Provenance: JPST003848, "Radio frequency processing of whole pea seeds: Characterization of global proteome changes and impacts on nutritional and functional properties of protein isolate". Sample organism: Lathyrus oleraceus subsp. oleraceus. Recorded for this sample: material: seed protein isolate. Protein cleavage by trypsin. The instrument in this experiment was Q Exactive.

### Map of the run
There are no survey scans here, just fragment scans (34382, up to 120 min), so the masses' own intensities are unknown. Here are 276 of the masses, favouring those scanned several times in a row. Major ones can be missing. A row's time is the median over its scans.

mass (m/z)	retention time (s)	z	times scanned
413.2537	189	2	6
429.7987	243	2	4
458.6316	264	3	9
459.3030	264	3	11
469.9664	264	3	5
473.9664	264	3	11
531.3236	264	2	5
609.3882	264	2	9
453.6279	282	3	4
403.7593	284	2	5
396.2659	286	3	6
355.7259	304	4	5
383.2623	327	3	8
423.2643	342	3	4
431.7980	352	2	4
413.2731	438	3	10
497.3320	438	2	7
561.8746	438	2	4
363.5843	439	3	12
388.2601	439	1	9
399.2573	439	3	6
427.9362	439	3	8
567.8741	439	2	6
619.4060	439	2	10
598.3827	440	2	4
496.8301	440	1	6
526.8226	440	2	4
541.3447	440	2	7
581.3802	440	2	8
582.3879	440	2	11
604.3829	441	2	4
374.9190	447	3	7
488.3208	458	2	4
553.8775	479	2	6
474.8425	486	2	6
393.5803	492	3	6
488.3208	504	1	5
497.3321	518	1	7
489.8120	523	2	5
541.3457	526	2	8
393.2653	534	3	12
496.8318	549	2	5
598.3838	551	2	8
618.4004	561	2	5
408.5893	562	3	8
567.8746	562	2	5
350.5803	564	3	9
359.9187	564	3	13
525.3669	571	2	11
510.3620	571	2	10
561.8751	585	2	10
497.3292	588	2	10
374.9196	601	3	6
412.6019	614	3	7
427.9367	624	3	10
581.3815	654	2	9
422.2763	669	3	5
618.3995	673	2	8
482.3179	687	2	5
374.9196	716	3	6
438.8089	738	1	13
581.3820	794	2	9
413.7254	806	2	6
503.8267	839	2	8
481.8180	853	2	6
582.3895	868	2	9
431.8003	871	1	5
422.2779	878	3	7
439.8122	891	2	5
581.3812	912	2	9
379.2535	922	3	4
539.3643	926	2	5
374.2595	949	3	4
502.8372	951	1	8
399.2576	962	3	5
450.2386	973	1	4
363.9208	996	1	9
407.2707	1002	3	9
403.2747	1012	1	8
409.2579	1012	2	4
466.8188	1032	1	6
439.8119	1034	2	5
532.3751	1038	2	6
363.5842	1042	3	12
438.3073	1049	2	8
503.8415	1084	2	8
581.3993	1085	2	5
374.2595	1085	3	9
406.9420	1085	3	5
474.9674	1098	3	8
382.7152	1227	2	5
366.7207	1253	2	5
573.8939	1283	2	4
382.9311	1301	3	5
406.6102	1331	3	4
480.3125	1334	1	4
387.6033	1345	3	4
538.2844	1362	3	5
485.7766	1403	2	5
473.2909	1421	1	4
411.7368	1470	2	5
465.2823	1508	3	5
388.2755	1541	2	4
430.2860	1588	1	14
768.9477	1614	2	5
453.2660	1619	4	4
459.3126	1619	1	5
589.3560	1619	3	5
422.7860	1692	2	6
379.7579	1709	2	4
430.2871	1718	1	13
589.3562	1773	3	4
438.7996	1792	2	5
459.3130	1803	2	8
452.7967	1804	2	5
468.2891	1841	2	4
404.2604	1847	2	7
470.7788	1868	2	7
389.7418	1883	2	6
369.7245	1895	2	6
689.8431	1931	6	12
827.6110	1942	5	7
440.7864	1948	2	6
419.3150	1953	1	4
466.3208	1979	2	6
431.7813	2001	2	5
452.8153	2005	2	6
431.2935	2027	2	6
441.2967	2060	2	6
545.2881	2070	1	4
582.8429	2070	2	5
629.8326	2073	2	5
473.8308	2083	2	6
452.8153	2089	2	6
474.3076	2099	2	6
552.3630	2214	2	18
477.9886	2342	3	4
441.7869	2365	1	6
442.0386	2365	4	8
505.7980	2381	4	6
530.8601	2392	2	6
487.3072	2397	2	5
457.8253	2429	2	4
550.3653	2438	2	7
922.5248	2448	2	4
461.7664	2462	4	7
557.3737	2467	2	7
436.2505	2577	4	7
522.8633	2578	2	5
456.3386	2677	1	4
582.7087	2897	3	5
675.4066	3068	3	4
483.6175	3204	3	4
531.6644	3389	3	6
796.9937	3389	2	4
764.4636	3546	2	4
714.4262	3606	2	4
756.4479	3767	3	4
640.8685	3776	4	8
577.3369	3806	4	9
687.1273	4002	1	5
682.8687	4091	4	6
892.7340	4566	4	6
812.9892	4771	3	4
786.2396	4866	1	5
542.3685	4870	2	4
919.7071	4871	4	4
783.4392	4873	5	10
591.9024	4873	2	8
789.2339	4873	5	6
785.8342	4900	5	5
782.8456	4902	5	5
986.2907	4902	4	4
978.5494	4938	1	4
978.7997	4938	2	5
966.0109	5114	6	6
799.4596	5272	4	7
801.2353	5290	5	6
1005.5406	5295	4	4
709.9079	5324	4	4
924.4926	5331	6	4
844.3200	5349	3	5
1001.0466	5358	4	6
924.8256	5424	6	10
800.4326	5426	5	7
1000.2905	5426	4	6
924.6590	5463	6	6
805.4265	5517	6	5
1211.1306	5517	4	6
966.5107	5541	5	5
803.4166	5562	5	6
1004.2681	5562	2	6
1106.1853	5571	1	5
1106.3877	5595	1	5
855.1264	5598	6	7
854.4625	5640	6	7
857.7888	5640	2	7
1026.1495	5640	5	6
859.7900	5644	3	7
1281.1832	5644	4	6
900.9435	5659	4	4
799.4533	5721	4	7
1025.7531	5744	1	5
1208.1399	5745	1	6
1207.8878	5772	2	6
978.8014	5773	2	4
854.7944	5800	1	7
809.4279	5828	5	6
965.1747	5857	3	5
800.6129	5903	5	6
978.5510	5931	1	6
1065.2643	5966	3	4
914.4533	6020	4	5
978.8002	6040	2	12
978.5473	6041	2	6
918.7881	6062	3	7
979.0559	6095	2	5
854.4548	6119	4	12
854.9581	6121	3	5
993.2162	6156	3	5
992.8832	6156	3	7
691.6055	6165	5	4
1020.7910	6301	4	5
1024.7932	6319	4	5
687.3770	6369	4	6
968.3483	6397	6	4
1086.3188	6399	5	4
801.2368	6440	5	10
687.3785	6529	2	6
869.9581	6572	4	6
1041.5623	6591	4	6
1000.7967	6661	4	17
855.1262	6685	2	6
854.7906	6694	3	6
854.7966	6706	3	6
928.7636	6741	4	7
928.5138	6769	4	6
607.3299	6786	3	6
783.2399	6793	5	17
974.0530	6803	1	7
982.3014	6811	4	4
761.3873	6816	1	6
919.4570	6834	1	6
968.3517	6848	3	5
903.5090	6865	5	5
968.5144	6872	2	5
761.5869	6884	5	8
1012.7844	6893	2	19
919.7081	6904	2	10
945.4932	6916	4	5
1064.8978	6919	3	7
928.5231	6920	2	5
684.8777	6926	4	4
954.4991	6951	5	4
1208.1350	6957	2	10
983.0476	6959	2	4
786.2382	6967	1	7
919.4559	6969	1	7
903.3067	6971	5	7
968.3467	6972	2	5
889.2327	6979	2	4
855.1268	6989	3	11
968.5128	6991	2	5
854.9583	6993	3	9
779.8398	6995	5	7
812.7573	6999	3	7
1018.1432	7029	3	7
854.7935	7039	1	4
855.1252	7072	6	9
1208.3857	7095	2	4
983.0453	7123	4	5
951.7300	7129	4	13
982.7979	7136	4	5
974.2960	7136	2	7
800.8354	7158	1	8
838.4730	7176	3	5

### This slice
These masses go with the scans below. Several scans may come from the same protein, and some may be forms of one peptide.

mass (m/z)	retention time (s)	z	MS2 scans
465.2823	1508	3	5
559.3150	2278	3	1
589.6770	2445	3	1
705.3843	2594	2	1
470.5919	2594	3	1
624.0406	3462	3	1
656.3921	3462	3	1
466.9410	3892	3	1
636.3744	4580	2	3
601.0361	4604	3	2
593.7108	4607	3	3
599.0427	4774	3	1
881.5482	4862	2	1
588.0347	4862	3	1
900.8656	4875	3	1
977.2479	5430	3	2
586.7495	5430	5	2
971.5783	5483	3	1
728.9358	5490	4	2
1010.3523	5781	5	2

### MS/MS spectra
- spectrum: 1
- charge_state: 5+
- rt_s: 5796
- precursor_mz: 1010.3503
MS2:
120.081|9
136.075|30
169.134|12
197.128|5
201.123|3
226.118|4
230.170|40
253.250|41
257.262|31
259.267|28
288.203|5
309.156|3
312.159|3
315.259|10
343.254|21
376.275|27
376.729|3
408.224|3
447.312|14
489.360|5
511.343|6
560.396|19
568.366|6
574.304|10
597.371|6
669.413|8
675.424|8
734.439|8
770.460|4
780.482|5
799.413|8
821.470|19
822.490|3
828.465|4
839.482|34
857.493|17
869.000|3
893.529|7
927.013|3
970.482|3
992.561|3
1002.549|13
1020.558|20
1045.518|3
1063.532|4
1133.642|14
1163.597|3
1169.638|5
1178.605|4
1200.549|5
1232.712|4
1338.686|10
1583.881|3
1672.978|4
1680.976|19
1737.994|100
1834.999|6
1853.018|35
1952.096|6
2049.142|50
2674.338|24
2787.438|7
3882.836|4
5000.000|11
Candidates, best first:
#1 [TMT6plex]-LPAGTTSYLVNQDDEEDLRLVDLVIPVN[Deamidated]GPGK[TMT6plex]FEAFDLAK[TMT6plex] - 98%
From: Convicilin (cvc, Q9M3X6)
What each peak is:
1737.994: y12
2049.142: y15
230.170: intact tag
1853.018: y13
839.482: b7-H2O
136.075: imm(Y)
376.275: y1
2674.338: b22
343.254: b1
1020.558: b8
1680.976: y11
560.396: y3
857.493: b7
447.312: y2
1133.642: b9
1002.549: b8-H2O
169.134: PV-CO internal
315.259: a1
120.081: imm(F)
669.413: b5
675.424: y4
2787.438: b23
893.529: y6
1952.096: y14
568.366: b4
1834.999: y13-H2O
511.343: b3
197.128: PV internal
1169.638: y8
770.460: b6
1232.712: b10
226.118: PAG internal
822.490: y5
927.013: y13 2+
992.561: a8

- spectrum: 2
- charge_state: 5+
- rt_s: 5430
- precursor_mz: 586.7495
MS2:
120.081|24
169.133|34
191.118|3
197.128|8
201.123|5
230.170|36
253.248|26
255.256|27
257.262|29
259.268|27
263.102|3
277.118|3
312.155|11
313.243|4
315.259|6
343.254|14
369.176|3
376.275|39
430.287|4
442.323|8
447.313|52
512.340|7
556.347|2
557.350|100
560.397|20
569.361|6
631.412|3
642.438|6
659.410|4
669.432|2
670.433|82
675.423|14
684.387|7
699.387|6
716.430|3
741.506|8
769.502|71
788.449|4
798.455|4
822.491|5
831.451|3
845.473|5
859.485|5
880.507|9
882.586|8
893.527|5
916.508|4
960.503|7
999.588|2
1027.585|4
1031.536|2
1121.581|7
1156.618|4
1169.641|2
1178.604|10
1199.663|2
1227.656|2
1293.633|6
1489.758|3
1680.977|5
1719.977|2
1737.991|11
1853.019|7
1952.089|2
Against scan 1, this peptide measures about 2118.00 Da lighter. The peaks in common include scan 1's y2, y3, y4, y5, y6, y8, y11 and y12.
Candidates, best first:
#1 [TMT6plex]-LVDLVIPVNGPGK[TMT6plex]FEAFDLAK[TMT6plex] - 90%
From: Convicilin (cvc, Q9M3X6)
What each peak is:
557.350: b3
670.433: b4
769.502: b5
447.313: y2
376.275: y1
230.170: intact tag
169.133: PV-CO internal
120.081: imm(F)
560.397: y3
675.423: y4
343.254: b1
1737.991: y12
197.128: PV internal
741.506: a5
882.586: b6
442.323: b2
512.340: PGK[TMT6plex] internal
315.259: a1
569.361: GPGK[TMT6plex] internal
642.438: a4
822.491: y5
1680.977: y11
859.485: PGK[TMT6plex]FEA internal
893.527: y6
788.449: PGK[TMT6plex]FE internal
659.410: PGK[TMT6plex]F internal
430.287: y2-NH3
263.102: FD internal
277.118: FE internal
1169.641: y8
1719.977: y12-H2O

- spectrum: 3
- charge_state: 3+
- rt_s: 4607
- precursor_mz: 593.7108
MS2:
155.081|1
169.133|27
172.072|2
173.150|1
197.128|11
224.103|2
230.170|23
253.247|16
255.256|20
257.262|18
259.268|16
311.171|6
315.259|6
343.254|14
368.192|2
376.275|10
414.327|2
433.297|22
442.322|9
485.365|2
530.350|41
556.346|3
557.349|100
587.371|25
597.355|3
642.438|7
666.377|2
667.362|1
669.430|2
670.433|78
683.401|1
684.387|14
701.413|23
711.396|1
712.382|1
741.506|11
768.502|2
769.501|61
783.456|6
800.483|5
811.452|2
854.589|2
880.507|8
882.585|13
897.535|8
Compared with scan 2, this peptide measures about 1150.60 Da lighter. Shared peaks include scan 2's b1, b2, b3, b4, b5, b6 and y1.
Candidates, best first:
#1 [TMT6plex]-LVDLVIPVNGPGK[TMT6plex] - 99%
From: Convicilin (cvc, Q9M3X6)
What each peak is:
557.349: b3
670.433: b4
769.501: b5
530.350: y3
169.133: PV-CO internal
587.371: y4
701.413: y5
230.170: intact tag
433.297: y2
684.387: y5-NH3
343.254: b1
882.585: b6
197.128: PV internal
741.506: a5
376.275: y1
442.322: b2
897.535: y7
880.507: y7-NH3
642.438: a4
311.171: PVN internal
783.456: y6-NH3
315.259: a1
800.483: y6
368.192: PVNG internal
414.327: a2
172.072: NG internal
854.589: a6
155.081: GP internal

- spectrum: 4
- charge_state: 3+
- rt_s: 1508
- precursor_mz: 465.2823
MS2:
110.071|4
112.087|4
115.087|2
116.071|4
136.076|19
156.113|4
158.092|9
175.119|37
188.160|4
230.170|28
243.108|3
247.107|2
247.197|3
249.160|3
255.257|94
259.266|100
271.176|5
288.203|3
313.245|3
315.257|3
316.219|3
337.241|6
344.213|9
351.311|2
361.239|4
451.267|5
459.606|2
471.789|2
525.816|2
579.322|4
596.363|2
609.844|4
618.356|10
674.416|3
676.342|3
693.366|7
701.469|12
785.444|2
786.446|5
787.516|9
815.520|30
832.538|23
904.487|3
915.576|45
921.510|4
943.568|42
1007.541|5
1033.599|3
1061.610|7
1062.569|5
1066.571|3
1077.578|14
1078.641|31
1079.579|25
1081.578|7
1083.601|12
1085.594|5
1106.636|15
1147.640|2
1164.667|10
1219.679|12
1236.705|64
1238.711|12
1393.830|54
Candidates, best first:
#1 [TMT6plex]-NK[TMT6plex]NQYLR - 99%
From: Convicilin (cvc, Q9M3X6) (or a close relative)
What each peak is:
1393.830: p
915.576: a4
943.568: b4
175.119: y1
1078.641: a5
815.520: b3
230.170: intact tag
136.076: imm(Y)
1106.636: b5
701.469: b2
787.516: a3
344.213: b1
158.092: y1-NH3
693.366: y5
271.176: y2-NH3
451.267: y3
112.087: imm(R-NH3)
579.322: y4
316.219: a1
288.203: y2
676.342: y5-NH3
1033.599: y6-NH3
525.816: y6 2+
459.606: p-NH3 3+

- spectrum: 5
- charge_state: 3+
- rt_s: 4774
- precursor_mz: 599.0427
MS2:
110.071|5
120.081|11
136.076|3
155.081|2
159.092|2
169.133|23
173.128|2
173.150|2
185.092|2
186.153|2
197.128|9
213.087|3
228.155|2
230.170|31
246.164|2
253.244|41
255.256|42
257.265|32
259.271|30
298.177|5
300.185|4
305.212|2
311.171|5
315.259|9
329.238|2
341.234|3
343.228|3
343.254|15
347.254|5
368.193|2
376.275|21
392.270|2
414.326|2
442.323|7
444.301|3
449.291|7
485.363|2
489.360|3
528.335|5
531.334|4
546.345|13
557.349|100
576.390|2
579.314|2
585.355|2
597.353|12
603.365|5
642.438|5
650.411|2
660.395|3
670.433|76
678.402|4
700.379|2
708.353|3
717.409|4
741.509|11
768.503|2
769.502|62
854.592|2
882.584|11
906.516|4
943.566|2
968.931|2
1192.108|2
Candidates, best first:
#1 [TMT6plex]-LVDLVIPVNGP[Oxidation]GK[TMT6plex] - 45%
#2 another sequence or form - 55%
From: Convicilin (cvc, Q9M3X6), if the peptide is right
What each peak is:
557.349: b3
670.433: b4
769.502: b5
230.170: intact tag
169.133: PV-CO internal
376.275: y1
343.254: b1
546.345: y3
741.509: a5
882.584: b6
197.128: PV internal
315.259: a1
442.323: b2
311.171: PVN internal
642.438: a4
528.335: y3-H2O
603.365: y4
717.409: y5
854.592: a6
414.326: a2
700.379: y5-NH3
585.355: y4-H2O
368.193: PVNG internal

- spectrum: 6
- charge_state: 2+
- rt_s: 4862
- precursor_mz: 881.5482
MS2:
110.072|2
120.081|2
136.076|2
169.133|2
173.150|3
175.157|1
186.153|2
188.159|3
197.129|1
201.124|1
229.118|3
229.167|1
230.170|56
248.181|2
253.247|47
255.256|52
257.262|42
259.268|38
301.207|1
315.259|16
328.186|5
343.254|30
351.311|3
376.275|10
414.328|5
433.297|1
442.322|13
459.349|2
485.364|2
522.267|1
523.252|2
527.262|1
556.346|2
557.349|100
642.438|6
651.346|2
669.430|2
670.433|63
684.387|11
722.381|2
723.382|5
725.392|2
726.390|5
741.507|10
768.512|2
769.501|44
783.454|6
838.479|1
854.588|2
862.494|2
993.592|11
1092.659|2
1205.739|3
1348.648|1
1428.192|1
Relative to scan 3, this peptide measures about 17.03 Da lighter. Shared peaks include scan 3's b1, b2, b3, b4, b5, y1 and y2. Shifted by that mass: scan 3's y5 to 684.387, y6 to 783.454.
Candidates, best first:
#1 [TMT6plex]-LVDLVIPVN[Ammonia-loss]GPGK[TMT6plex] - 70%
#2 another sequence or form - 30%
From: Convicilin (cvc, Q9M3X6), if the peptide is right
What each peak is:
557.349: b3
670.433: b4
230.170: intact tag
769.501: b5
343.254: b1
315.259: a1
442.322: b2
684.387: y5
993.592: y8
741.507: a5
376.275: y1
642.438: a4
783.454: y6
414.328: a2
328.186: VDL internal
1205.739: y10
229.118: DL internal
1092.659: y9
169.133: PV-CO internal
201.124: DL-CO internal
197.129: PV internal
433.297: y2

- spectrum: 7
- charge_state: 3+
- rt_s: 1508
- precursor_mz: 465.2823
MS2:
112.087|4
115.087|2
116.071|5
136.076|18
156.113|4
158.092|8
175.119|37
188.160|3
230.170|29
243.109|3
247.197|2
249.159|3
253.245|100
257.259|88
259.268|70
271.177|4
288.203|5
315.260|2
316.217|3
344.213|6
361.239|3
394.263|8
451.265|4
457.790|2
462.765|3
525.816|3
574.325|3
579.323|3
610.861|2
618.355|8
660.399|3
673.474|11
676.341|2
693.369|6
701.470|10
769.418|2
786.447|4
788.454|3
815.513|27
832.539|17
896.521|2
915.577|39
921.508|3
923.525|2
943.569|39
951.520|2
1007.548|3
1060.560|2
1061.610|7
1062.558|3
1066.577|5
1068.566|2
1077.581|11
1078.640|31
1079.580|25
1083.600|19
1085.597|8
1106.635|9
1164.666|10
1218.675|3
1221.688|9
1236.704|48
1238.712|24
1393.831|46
Same precursor as scan 4 and at about the same time. The peaks in common include that scan's b4, b5, y1, y2, y3, y4, y5 and y6 2+.
Candidates, best first:
#1 [TMT6plex]-NK[TMT6plex]NQYLR - 99%
From: Convicilin (cvc, Q9M3X6) (or a close relative)
What each peak is:
1393.831: p
915.577: a4
943.569: b4
175.119: y1
1078.640: a5
230.170: intact tag
815.513: b3
136.076: imm(Y)
673.474: a2
701.470: b2
1106.635: b5
158.092: y1-NH3
344.213: b1
693.369: y5
288.203: y2
451.265: y3
112.087: imm(R-NH3)
271.177: y2-NH3
316.217: a1
579.323: y4
525.816: y6 2+
676.341: y5-NH3

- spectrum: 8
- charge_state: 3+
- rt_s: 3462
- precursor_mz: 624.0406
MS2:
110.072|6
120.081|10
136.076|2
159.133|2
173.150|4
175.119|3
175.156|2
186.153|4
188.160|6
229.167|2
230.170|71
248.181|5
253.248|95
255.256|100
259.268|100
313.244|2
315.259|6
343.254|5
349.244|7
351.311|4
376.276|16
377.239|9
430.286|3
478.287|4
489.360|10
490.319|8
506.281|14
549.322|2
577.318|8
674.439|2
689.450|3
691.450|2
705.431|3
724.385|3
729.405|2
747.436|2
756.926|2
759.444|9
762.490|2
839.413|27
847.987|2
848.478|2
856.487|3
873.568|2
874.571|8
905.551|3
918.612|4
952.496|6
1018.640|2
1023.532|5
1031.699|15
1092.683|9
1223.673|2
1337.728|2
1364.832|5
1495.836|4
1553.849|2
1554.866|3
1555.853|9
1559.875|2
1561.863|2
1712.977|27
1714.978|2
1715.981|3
Candidates, best first:
#1 [TMT6plex]-FEAFDLAK[TMT6plex]NK[TMT6plex] - 99%
From: Convicilin (cvc, Q9M3X6)
What each peak is:
230.170: intact tag
839.413: b5
376.276: y1
1031.699: y5
506.281: b2
120.081: imm(F)
377.239: b1
490.319: y2
577.318: b3
349.244: a1
952.496: b6
1023.532: b7
1364.832: y8
918.612: y4
478.287: a2
724.385: b4
549.322: a3
747.436: y9 2+

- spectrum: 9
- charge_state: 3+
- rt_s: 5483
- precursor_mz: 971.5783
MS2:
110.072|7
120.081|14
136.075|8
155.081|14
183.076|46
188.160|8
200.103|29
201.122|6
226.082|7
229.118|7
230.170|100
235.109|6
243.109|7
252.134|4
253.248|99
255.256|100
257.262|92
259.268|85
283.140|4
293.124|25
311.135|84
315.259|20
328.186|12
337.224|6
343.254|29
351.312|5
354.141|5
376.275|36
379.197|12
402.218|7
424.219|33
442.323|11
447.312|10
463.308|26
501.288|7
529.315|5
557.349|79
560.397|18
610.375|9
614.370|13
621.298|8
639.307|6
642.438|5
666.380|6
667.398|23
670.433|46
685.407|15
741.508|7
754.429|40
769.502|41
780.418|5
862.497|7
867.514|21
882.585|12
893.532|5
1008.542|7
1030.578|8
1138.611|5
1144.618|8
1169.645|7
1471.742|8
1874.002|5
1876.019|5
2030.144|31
Relative to scan 2, the neutral mass is about 17.00 Da lighter. The peaks in common include scan 2's b4, b5, b6, y1, y2, y3, y6 and y8.
Candidates, best first:
#1 [TMT6plex]-LVDLVIPVN[Ammonia-loss]GPGK[TMT6plex]FEAFDLAK[TMT6plex] - 65%
#2 another sequence or form - 35%
From: Convicilin (cvc, Q9M3X6), if the peptide is right
What each peak is:
230.170: intact tag
557.349: b3
670.433: b4
769.502: b5
376.275: y1
343.254: b1
315.259: a1
560.397: y3
120.081: imm(F)
882.585: b6
328.186: VDL internal
442.323: b2
447.312: y2
741.508: a5
1169.645: y8
642.438: a4
893.532: y6

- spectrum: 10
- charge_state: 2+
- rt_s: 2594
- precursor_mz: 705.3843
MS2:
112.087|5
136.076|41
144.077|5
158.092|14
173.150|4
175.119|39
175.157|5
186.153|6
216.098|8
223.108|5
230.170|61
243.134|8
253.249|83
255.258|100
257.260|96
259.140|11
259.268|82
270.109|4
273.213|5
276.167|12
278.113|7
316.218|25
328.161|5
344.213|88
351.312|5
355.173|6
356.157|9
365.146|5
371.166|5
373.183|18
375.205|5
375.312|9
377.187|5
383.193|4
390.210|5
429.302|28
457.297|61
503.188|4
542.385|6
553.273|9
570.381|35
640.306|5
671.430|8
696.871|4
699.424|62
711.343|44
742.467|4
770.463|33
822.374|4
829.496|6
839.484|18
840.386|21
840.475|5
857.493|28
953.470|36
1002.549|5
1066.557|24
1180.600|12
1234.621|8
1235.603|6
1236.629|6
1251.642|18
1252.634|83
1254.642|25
Candidates, best first:
#1 [TMT6plex]-NILEASYNTR - 99%
From: Convicilin (cvc, Q9M3X6)
What each peak is:
344.213: b1
699.424: b4
457.297: b2
230.170: intact tag
711.343: y6
136.076: imm(Y)
175.119: y1
953.470: y8
570.381: b3
770.463: b5
429.302: a2
857.493: b6
316.218: a1
1066.557: y9
840.386: y7
839.484: b6-H2O
373.183: y3-NH3
158.092: y1-NH3
276.167: y2
259.140: y2-NH3
553.273: y4
216.098: NT internal
671.430: a4
243.134: LE internal
278.113: YN internal
829.496: a6
542.385: a3
640.306: y5
840.475: b6-NH3
390.210: y3
112.087: imm(R-NH3)
1002.549: b7-H2O
365.146: SYN internal
696.871: p-NH3 2+
742.467: a5
822.374: y7-H2O

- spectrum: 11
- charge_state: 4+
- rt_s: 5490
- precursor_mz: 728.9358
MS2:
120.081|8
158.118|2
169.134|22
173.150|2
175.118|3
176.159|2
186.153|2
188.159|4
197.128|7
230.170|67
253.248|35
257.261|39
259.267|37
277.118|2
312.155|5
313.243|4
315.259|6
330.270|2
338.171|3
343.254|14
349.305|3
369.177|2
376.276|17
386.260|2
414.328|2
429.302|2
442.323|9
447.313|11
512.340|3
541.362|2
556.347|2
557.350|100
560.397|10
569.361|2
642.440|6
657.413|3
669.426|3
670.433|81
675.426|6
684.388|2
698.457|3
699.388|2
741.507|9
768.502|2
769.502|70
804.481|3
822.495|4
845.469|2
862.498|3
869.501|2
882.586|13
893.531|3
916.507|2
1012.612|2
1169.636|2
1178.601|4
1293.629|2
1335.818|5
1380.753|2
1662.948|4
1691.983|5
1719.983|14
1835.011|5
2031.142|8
Relative to scan 2, this peptide measures about 17.00 Da lighter. Shared peaks include that scan's b6, y1, y2, y3, y4, y5, y6 and y8.
Candidates, best first:
#1 [TMT6plex]-LVDLVIPVN[Ammonia-loss]GPGK[TMT6plex]FEAFDLAK[TMT6plex] - 75%
#2 another sequence or form - 25%
From: Convicilin (cvc, Q9M3X6), if the peptide is right
What each peak is:
557.350: b3
670.433: b4
769.502: b5
230.170: intact tag
169.134: PV-CO internal
376.276: y1
343.254: b1
1719.983: y12-H2O
882.586: b6
447.313: y2
560.397: y3
442.323: b2
741.507: a5
120.081: imm(F)
2031.142: y15
197.128: PV internal
642.440: a4
675.426: y4
315.259: a1
1835.011: y13
822.495: y5
1662.948: y11-H2O
804.481: y5-H2O
893.531: y6
512.340: PGK[TMT6plex] internal
657.413: y4-H2O
569.361: GPGK[TMT6plex] internal
414.328: a2
429.302: y2-H2O
1169.636: y8
869.501: y12 2+
277.118: FE internal

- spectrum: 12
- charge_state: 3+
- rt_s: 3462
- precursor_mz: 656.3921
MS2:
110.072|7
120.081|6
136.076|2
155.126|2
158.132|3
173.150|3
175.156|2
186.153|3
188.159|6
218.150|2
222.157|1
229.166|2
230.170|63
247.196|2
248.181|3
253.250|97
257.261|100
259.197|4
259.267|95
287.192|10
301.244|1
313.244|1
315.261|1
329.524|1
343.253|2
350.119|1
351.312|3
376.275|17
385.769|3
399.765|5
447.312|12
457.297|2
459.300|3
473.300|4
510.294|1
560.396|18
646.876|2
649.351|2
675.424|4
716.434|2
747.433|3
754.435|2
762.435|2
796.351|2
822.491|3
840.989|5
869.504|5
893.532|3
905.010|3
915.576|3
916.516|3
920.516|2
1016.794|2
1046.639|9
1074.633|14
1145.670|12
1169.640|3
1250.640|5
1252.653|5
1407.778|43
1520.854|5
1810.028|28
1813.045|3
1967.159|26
Compared with scan 2, the neutral mass is about 962.56 Da lighter. Recurring here: scan 2's y1, y2, y3, y4, y5, y6 and y8.
Candidates, best first:
#1 [TMT6plex]-GPGK[TMT6plex]FEAFDLAK[TMT6plex] - 99%
From: Convicilin (cvc, Q9M3X6)
What each peak is:
230.170: intact tag
1407.778: b9
1967.159: p
560.396: y3
376.275: y1
1074.633: b6
1145.670: b7
447.312: y2
287.192: b1
1046.639: a6
120.081: imm(F)
840.989: y11 2+
1520.854: b10
399.765: b4 2+
675.424: y4
259.197: a1
473.300: b5 2+
822.491: y5
893.532: y6
1169.640: y8
646.876: b8 2+

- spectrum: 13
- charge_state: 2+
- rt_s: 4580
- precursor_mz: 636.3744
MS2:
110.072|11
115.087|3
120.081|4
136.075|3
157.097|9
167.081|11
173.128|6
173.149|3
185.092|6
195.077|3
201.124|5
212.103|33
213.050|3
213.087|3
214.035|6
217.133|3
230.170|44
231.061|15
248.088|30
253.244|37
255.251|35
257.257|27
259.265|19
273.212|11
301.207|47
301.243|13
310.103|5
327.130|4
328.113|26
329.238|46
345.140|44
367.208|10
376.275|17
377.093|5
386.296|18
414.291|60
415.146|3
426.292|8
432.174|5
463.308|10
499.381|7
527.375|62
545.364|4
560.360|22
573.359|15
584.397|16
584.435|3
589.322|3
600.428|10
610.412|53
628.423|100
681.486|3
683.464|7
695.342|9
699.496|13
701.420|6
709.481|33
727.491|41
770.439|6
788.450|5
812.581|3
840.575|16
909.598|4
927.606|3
Candidates, best first:
#1 [TMT6plex]-AILTVLSPND - 99%
From: Convicilin (cvc, Q9M3X6) (or a close relative)
What each peak is:
628.423: b4
527.375: b3
414.291: b2
610.412: b4-H2O
301.207: b1
230.170: intact tag
345.140: y3
727.491: b5
709.481: b5-H2O
212.103: PN internal
248.088: y2
328.113: y3-NH3
386.296: a2
840.575: b6
231.061: y2-NH3
699.496: a5
167.081: SP-H2O internal
273.212: a1
600.428: a4
157.097: SP-CO internal
499.381: a3
173.128: TV-CO internal
185.092: SP internal
201.124: TV internal
432.174: y4
327.130: y3-H2O
909.598: b7-H2O
415.146: y4-NH3
812.581: a6
927.606: b7

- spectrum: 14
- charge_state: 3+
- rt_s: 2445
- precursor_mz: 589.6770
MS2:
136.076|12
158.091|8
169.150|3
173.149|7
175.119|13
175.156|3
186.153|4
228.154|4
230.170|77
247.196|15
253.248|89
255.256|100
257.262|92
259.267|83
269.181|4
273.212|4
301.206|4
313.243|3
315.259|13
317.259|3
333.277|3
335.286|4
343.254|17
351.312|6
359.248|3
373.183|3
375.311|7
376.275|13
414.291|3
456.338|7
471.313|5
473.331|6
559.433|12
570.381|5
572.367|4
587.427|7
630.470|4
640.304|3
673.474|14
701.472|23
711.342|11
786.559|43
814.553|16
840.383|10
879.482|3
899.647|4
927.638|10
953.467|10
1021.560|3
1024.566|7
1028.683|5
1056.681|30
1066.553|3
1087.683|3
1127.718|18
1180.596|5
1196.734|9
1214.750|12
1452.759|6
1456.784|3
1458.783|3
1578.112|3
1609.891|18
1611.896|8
Relative to scan 10, the neutral mass is about 357.26 Da heavier. Shared peaks include scan 10's y1, y5, y6, y7, y8 and y9. Shifted by that mass: that scan's b1 to 701.472 (b2 here), b2 to 814.553 (b3 here), b3 to 927.638 (b4 here), b4 to 1056.681 (b5 here), b5 to 1127.718 (b6 here).
Candidates, best first:
#1 [TMT6plex]-K[TMT6plex]NILEASYNTR - 99%
From: Convicilin (cvc, Q9M3X6)
What each peak is:
230.170: intact tag
786.559: a3
1056.681: b5
701.472: b2
1127.718: b6
814.553: b3
673.474: a2
175.119: y1
136.076: imm(Y)
1214.750: b7
559.433: a1
711.342: y6
927.638: b4
840.383: y7
953.467: y8
1196.734: b7-H2O
158.091: y1-NH3
587.427: b1
1028.683: a5
1180.596: y10
899.647: a4
373.183: y3-NH3
640.304: y5
1066.553: y9

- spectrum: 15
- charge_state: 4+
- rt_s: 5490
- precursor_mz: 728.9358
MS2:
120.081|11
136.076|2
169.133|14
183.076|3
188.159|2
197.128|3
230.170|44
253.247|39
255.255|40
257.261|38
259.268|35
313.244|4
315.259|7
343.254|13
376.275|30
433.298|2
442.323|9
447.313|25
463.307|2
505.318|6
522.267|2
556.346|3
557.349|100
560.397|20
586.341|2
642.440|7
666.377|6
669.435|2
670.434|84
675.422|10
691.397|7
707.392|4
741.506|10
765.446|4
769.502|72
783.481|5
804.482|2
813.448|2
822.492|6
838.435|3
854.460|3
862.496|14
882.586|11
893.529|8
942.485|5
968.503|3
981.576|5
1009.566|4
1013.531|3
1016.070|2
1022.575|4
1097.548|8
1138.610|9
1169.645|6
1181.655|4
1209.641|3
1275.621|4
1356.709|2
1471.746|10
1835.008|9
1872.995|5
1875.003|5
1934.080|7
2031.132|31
Compared with scan 2, the neutral mass is about 17.00 Da lighter. Recurring here: that scan's b6, y1, y2, y3, y4, y5, y6 and y8.
Candidates, best first:
#1 [TMT6plex]-LVDLVIPVN[Ammonia-loss]GPGK[TMT6plex]FEAFDLAK[TMT6plex] - 70%
#2 another sequence or form - 30%
From: Convicilin (cvc, Q9M3X6), if the peptide is right
What each peak is:
557.349: b3
670.434: b4
769.502: b5
230.170: intact tag
2031.132: y15
376.275: y1
447.313: y2
560.397: y3
169.133: PV-CO internal
343.254: b1
120.081: imm(F)
882.586: b6
675.422: y4
741.506: a5
1835.008: y13
442.323: b2
893.529: y6
315.259: a1
691.397: GK[TMT6plex]FE internal
642.440: a4
1934.080: y14
822.492: y5
1169.645: y8
1022.575: y7
197.128: PV internal
804.482: y5-H2O
1016.070: y15 2+

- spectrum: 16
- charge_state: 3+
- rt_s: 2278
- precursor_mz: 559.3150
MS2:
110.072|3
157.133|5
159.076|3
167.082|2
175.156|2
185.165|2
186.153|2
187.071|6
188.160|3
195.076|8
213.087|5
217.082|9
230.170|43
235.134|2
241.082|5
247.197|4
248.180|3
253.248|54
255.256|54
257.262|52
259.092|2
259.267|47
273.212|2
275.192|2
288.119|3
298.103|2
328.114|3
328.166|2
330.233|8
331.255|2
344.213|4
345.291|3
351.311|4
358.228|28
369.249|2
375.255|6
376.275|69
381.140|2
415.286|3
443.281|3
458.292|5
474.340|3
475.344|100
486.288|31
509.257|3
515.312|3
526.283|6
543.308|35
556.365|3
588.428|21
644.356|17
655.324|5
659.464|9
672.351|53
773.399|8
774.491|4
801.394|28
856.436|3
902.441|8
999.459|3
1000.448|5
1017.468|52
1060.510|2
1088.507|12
Candidates, best first:
#1 [TMT6plex]-QQGEETDAIVK[TMT6plex] - 99%
From: Convicilin (cvc, Q9M3X6)
What each peak is:
475.344: y2
376.275: y1
672.351: b4
1017.468: b7
230.170: intact tag
543.308: b3
486.288: b2
801.394: b5
358.228: b1
588.428: y3
644.356: a4
1088.507: b8
659.464: y4
217.082: TD internal
902.441: b6
773.399: a5
330.233: y4 2+
526.283: b3-NH3
187.071: GE internal
241.082: EE-H2O internal
1000.448: b7-NH3
655.324: b4-NH3
458.292: a2
774.491: y5
999.459: b7-H2O
288.119: TDA internal
159.076: GE-CO internal
515.312: a3
1060.510: a8
259.092: EE internal

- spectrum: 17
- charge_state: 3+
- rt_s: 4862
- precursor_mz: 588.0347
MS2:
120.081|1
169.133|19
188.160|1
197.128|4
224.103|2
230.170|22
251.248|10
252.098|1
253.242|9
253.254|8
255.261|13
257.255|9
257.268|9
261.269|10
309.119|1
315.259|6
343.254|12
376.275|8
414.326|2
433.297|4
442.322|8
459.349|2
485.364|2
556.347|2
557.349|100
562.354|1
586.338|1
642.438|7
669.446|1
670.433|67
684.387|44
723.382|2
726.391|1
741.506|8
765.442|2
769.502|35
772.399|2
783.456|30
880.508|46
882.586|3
Against scan 3, this peptide measures about 17.03 Da lighter. The peaks in common include that scan's b1, b2, b3, b4, b5, b6, y1 and y2. Moved by the same mass: that scan's y5 to 684.387, y6 to 783.456, y7 to 880.508.
Candidates, best first:
#1 [TMT6plex]-LVDLVIPVN[Ammonia-loss]GPGK[TMT6plex] - 70%
#2 another sequence or form - 30%
From: Convicilin (cvc, Q9M3X6), if the peptide is right
What each peak is:
557.349: b3
670.433: b4
880.508: y7
684.387: y5
769.502: b5
783.456: y6
230.170: intact tag
169.133: PV-CO internal
343.254: b1
442.322: b2
741.506: a5
376.275: y1
642.438: a4
315.259: a1
433.297: y2
197.128: PV internal
882.586: b6
414.326: a2
252.098: N[Ammonia-loss]GP internal
309.119: N[Ammonia-loss]GPG internal

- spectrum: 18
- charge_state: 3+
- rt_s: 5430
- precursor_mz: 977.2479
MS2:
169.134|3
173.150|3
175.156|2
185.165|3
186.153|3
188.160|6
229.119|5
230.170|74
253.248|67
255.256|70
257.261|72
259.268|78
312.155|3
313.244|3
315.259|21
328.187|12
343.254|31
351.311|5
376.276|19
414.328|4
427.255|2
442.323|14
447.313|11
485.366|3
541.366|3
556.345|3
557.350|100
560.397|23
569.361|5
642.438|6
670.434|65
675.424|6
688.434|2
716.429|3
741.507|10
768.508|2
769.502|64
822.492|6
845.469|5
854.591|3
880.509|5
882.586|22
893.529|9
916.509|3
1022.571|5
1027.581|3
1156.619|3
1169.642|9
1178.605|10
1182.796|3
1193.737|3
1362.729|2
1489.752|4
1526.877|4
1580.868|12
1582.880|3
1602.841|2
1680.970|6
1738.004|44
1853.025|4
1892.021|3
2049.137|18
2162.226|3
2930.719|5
Same neutral mass as scan 2, at another charge and at about the same time. The peaks in common include scan 2's y2, y3, y4, y5, y6, y8, y11 and y12.
Candidates, best first:
#1 [TMT6plex]-LVDLVIPVNGPGK[TMT6plex]FEAFDLAK[TMT6plex] - 99%
From: Convicilin (cvc, Q9M3X6)
What each peak is:
557.350: b3
230.170: intact tag
670.434: b4
769.502: b5
1738.004: y12
343.254: b1
560.397: y3
882.586: b6
315.259: a1
376.276: y1
442.323: b2
328.187: VDL internal
447.313: y2
741.507: a5
893.529: y6
1169.642: y8
675.424: y4
822.492: y5
1680.970: y11
642.438: a4
1022.571: y7
569.361: GPGK[TMT6plex] internal
229.119: DL internal
414.328: a2
854.591: a6
427.255: VDLV internal

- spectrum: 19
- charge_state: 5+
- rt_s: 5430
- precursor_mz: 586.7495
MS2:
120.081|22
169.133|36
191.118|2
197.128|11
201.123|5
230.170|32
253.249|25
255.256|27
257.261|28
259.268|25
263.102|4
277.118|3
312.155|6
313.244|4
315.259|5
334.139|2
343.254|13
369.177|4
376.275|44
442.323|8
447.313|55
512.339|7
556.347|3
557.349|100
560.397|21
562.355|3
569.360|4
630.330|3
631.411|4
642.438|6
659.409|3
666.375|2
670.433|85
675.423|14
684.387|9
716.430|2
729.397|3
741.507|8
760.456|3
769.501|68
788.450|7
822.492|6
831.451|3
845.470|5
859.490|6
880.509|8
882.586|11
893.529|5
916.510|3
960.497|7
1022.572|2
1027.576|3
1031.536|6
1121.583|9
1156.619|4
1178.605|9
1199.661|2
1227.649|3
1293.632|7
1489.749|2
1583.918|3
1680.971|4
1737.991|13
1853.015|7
Same precursor as scan 2 and at about the same time. Recurring here: that scan's y1, y2, y3, y4, y5, y6, y11 and y12.
Candidates, best first:
#1 [TMT6plex]-LVDLVIPVNGPGK[TMT6plex]FEAFDLAK[TMT6plex] - 90%
From: Convicilin (cvc, Q9M3X6)
What each peak is:
557.349: b3
670.433: b4
769.501: b5
447.313: y2
376.275: y1
169.133: PV-CO internal
230.170: intact tag
120.081: imm(F)
560.397: y3
675.423: y4
1737.991: y12
343.254: b1
197.128: PV internal
882.586: b6
741.507: a5
442.323: b2
512.339: PGK[TMT6plex] internal
788.450: PGK[TMT6plex]FE internal
859.490: PGK[TMT6plex]FEA internal
822.492: y5
642.438: a4
315.259: a1
893.529: y6
1680.971: y11
569.360: GPGK[TMT6plex] internal
263.102: FD internal
659.409: PGK[TMT6plex]F internal
277.118: FE internal
562.355: GK[TMT6plex]F internal
1583.918: y10
334.139: AFD internal
1022.572: y7

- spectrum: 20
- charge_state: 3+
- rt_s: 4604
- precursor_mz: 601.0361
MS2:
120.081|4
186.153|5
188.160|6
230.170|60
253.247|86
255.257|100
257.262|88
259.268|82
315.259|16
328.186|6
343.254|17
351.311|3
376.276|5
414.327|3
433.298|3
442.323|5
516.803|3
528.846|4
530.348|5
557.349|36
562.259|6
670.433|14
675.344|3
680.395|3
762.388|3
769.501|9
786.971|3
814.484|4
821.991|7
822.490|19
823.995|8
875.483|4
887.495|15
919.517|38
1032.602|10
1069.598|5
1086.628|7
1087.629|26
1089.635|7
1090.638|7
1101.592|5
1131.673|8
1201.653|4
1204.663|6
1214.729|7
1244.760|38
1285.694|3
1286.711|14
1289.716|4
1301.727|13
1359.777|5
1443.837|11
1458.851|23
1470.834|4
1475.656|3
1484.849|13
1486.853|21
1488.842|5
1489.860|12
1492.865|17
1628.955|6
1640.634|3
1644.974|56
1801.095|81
Candidates, best first: unknown

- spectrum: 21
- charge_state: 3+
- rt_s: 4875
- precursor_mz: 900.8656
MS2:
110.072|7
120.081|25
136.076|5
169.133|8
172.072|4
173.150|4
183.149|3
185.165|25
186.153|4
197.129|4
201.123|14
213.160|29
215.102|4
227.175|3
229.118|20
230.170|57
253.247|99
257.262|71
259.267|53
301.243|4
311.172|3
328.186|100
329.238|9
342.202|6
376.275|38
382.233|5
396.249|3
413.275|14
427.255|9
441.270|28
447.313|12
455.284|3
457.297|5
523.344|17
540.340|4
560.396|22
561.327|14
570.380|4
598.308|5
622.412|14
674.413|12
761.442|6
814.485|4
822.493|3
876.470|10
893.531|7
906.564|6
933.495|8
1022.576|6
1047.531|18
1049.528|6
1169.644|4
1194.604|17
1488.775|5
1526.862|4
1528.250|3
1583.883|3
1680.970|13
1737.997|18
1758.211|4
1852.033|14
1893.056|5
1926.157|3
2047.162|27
Relative to scan 2, the neutral mass is about 229.14 Da lighter. Recurring here: scan 2's y1, y2, y3, y5, y6, y8, y11 and y12.
Candidates, best first:
#1 LVDLVIPVNGPGK[TMT6plex]FEAFDLAK[TMT6plex] - 99%
From: Convicilin (cvc, Q9M3X6)
What each peak is:
328.186: b3
230.170: intact tag
376.275: y1
213.160: b2
441.270: b4
120.081: imm(F)
185.165: a2
560.396: y3
1737.997: y12
1852.033: y13
413.275: a4
1680.970: y11
447.313: y2
427.255: VDLV internal
893.531: y6
1022.576: y7
540.340: b5
1169.644: y8
822.493: y5
311.172: PVN internal

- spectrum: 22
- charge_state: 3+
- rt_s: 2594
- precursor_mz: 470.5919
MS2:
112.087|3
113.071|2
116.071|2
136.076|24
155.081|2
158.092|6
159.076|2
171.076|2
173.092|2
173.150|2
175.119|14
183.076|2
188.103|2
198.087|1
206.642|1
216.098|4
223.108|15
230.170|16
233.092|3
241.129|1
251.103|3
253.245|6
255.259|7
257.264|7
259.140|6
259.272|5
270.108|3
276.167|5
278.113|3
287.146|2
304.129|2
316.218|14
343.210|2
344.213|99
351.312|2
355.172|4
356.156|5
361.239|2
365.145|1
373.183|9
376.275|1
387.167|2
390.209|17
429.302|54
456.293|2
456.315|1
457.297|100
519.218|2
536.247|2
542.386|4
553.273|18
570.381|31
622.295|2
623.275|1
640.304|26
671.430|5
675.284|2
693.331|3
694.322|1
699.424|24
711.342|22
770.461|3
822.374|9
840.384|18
The same neutral mass as scan 10, at another charge and at about the same time. Shared peaks include that scan's b5, y1, y2, y3, y4, y5, y6 and y7.
Candidates, best first:
#1 [TMT6plex]-NILEASYNTR - 99%
From: Convicilin (cvc, Q9M3X6)
What each peak is:
457.297: b2
344.213: b1
429.302: a2
570.381: b3
640.304: y5
136.076: imm(Y)
699.424: b4
711.342: y6
553.273: y4
840.384: y7
390.209: y3
230.170: intact tag
223.108: SY-CO internal
316.218: a1
175.119: y1
373.183: y3-NH3
822.374: y7-H2O
158.092: y1-NH3
259.140: y2-NH3
276.167: y2
671.430: a4
216.098: NT internal
542.386: a3
278.113: YN internal
251.103: SY internal
693.331: y6-H2O
770.461: b5
233.092: SY-H2O internal
112.087: imm(R-NH3)
536.247: y4-NH3
188.103: NT-CO internal
159.076: AS internal
622.295: y5-H2O
198.087: NT-H2O internal
365.145: SYN internal
623.275: y5-NH3

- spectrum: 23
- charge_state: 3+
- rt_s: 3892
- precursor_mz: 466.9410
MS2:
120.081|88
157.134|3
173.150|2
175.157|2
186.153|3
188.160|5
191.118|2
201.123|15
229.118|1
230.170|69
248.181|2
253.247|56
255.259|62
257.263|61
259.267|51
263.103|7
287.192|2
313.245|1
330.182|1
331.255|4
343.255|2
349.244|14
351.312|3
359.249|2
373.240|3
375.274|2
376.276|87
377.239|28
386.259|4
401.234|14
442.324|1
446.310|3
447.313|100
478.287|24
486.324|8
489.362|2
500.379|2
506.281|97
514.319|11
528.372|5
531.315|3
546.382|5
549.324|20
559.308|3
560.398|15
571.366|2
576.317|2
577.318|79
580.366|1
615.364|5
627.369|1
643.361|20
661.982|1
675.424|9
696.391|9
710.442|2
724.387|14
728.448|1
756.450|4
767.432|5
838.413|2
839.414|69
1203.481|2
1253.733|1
Compared with scan 8, this peptide measures about 471.30 Da lighter. Recurring here: scan 8's b1, b2, b3, b4, b5 and y1. Moved by the same mass: that scan's y4 to 447.313 (y2 here), y5 to 560.398 (y3 here).
Candidates, best first:
#1 [TMT6plex]-FEAFDLAK[TMT6plex] - 99%
From: Convicilin (cvc, Q9M3X6)
What each peak is:
447.313: y2
506.281: b2
120.081: imm(F)
376.276: y1
577.318: b3
230.170: intact tag
839.414: b5
377.239: b1
478.287: a2
549.324: a3
201.123: DL-CO internal
560.398: y3
349.244: a1
724.387: b4
675.424: y4
696.391: a4
263.103: FD internal
559.308: b3-H2O
359.249: y1-NH3
229.118: DL internal

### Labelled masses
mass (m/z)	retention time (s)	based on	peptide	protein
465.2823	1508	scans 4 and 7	[TMT6plex]-NK[TMT6plex]NQYLR	cvc (or a close relative)
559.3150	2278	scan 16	[TMT6plex]-QQGEETDAIVK[TMT6plex]	cvc
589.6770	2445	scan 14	[TMT6plex]-K[TMT6plex]NILEASYNTR	cvc
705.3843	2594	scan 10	[TMT6plex]-NILEASYNTR	cvc
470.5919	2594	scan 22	[TMT6plex]-NILEASYNTR	cvc
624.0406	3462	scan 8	[TMT6plex]-FEAFDLAK[TMT6plex]NK[TMT6plex]	cvc
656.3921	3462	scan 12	[TMT6plex]-GPGK[TMT6plex]FEAFDLAK[TMT6plex]	cvc
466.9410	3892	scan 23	[TMT6plex]-FEAFDLAK[TMT6plex]	cvc
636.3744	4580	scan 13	[TMT6plex]-AILTVLSPND	cvc (or a close relative)
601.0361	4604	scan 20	no label	-
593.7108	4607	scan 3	[TMT6plex]-LVDLVIPVNGPGK[TMT6plex]	cvc
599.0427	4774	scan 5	[TMT6plex]-LVDLVIPVNGP[Oxidation]GK[TMT6plex] (only a guess)	cvc, if the peptide is right
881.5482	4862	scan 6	[TMT6plex]-LVDLVIPVN[Ammonia-loss]GPGK[TMT6plex] (uncertain)	cvc, if the peptide is right
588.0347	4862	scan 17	[TMT6plex]-LVDLVIPVN[Ammonia-loss]GPGK[TMT6plex] (uncertain)	cvc, if the peptide is right
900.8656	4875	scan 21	LVDLVIPVNGPGK[TMT6plex]FEAFDLAK[TMT6plex]	cvc
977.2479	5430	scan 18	[TMT6plex]-LVDLVIPVNGPGK[TMT6plex]FEAFDLAK[TMT6plex]	cvc
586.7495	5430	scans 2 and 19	[TMT6plex]-LVDLVIPVNGPGK[TMT6plex]FEAFDLAK[TMT6plex]	cvc
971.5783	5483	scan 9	[TMT6plex]-LVDLVIPVN[Ammonia-loss]GPGK[TMT6plex]FEAFDLAK[TMT6plex] (uncertain)	cvc, if the peptide is right
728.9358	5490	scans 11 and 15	[TMT6plex]-LVDLVIPVN[Ammonia-loss]GPGK[TMT6plex]FEAFDLAK[TMT6plex] (uncertain)	cvc, if the peptide is right
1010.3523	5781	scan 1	[TMT6plex]-LPAGTTSYLVNQDDEEDLRLVDLVIPVN[Deamidated]GPGK[TMT6plex]FEAFDLAK[TMT6plex]	cvc

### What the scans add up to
- Scans 1, 2, 3, 4, 7, 8, 10, 12, 13, 14, 16, 18, 19, 21, 22 and 23: 11 peptides of Convicilin (cvc, Q9M3X6). These scans cover residues 271-280, 294-340, 344-354 and 374-384 of its 613 residues. 2 of the peptides could also come from a close relative. Scans 5, 6, 9, 11, 15 and 17 may belong here too.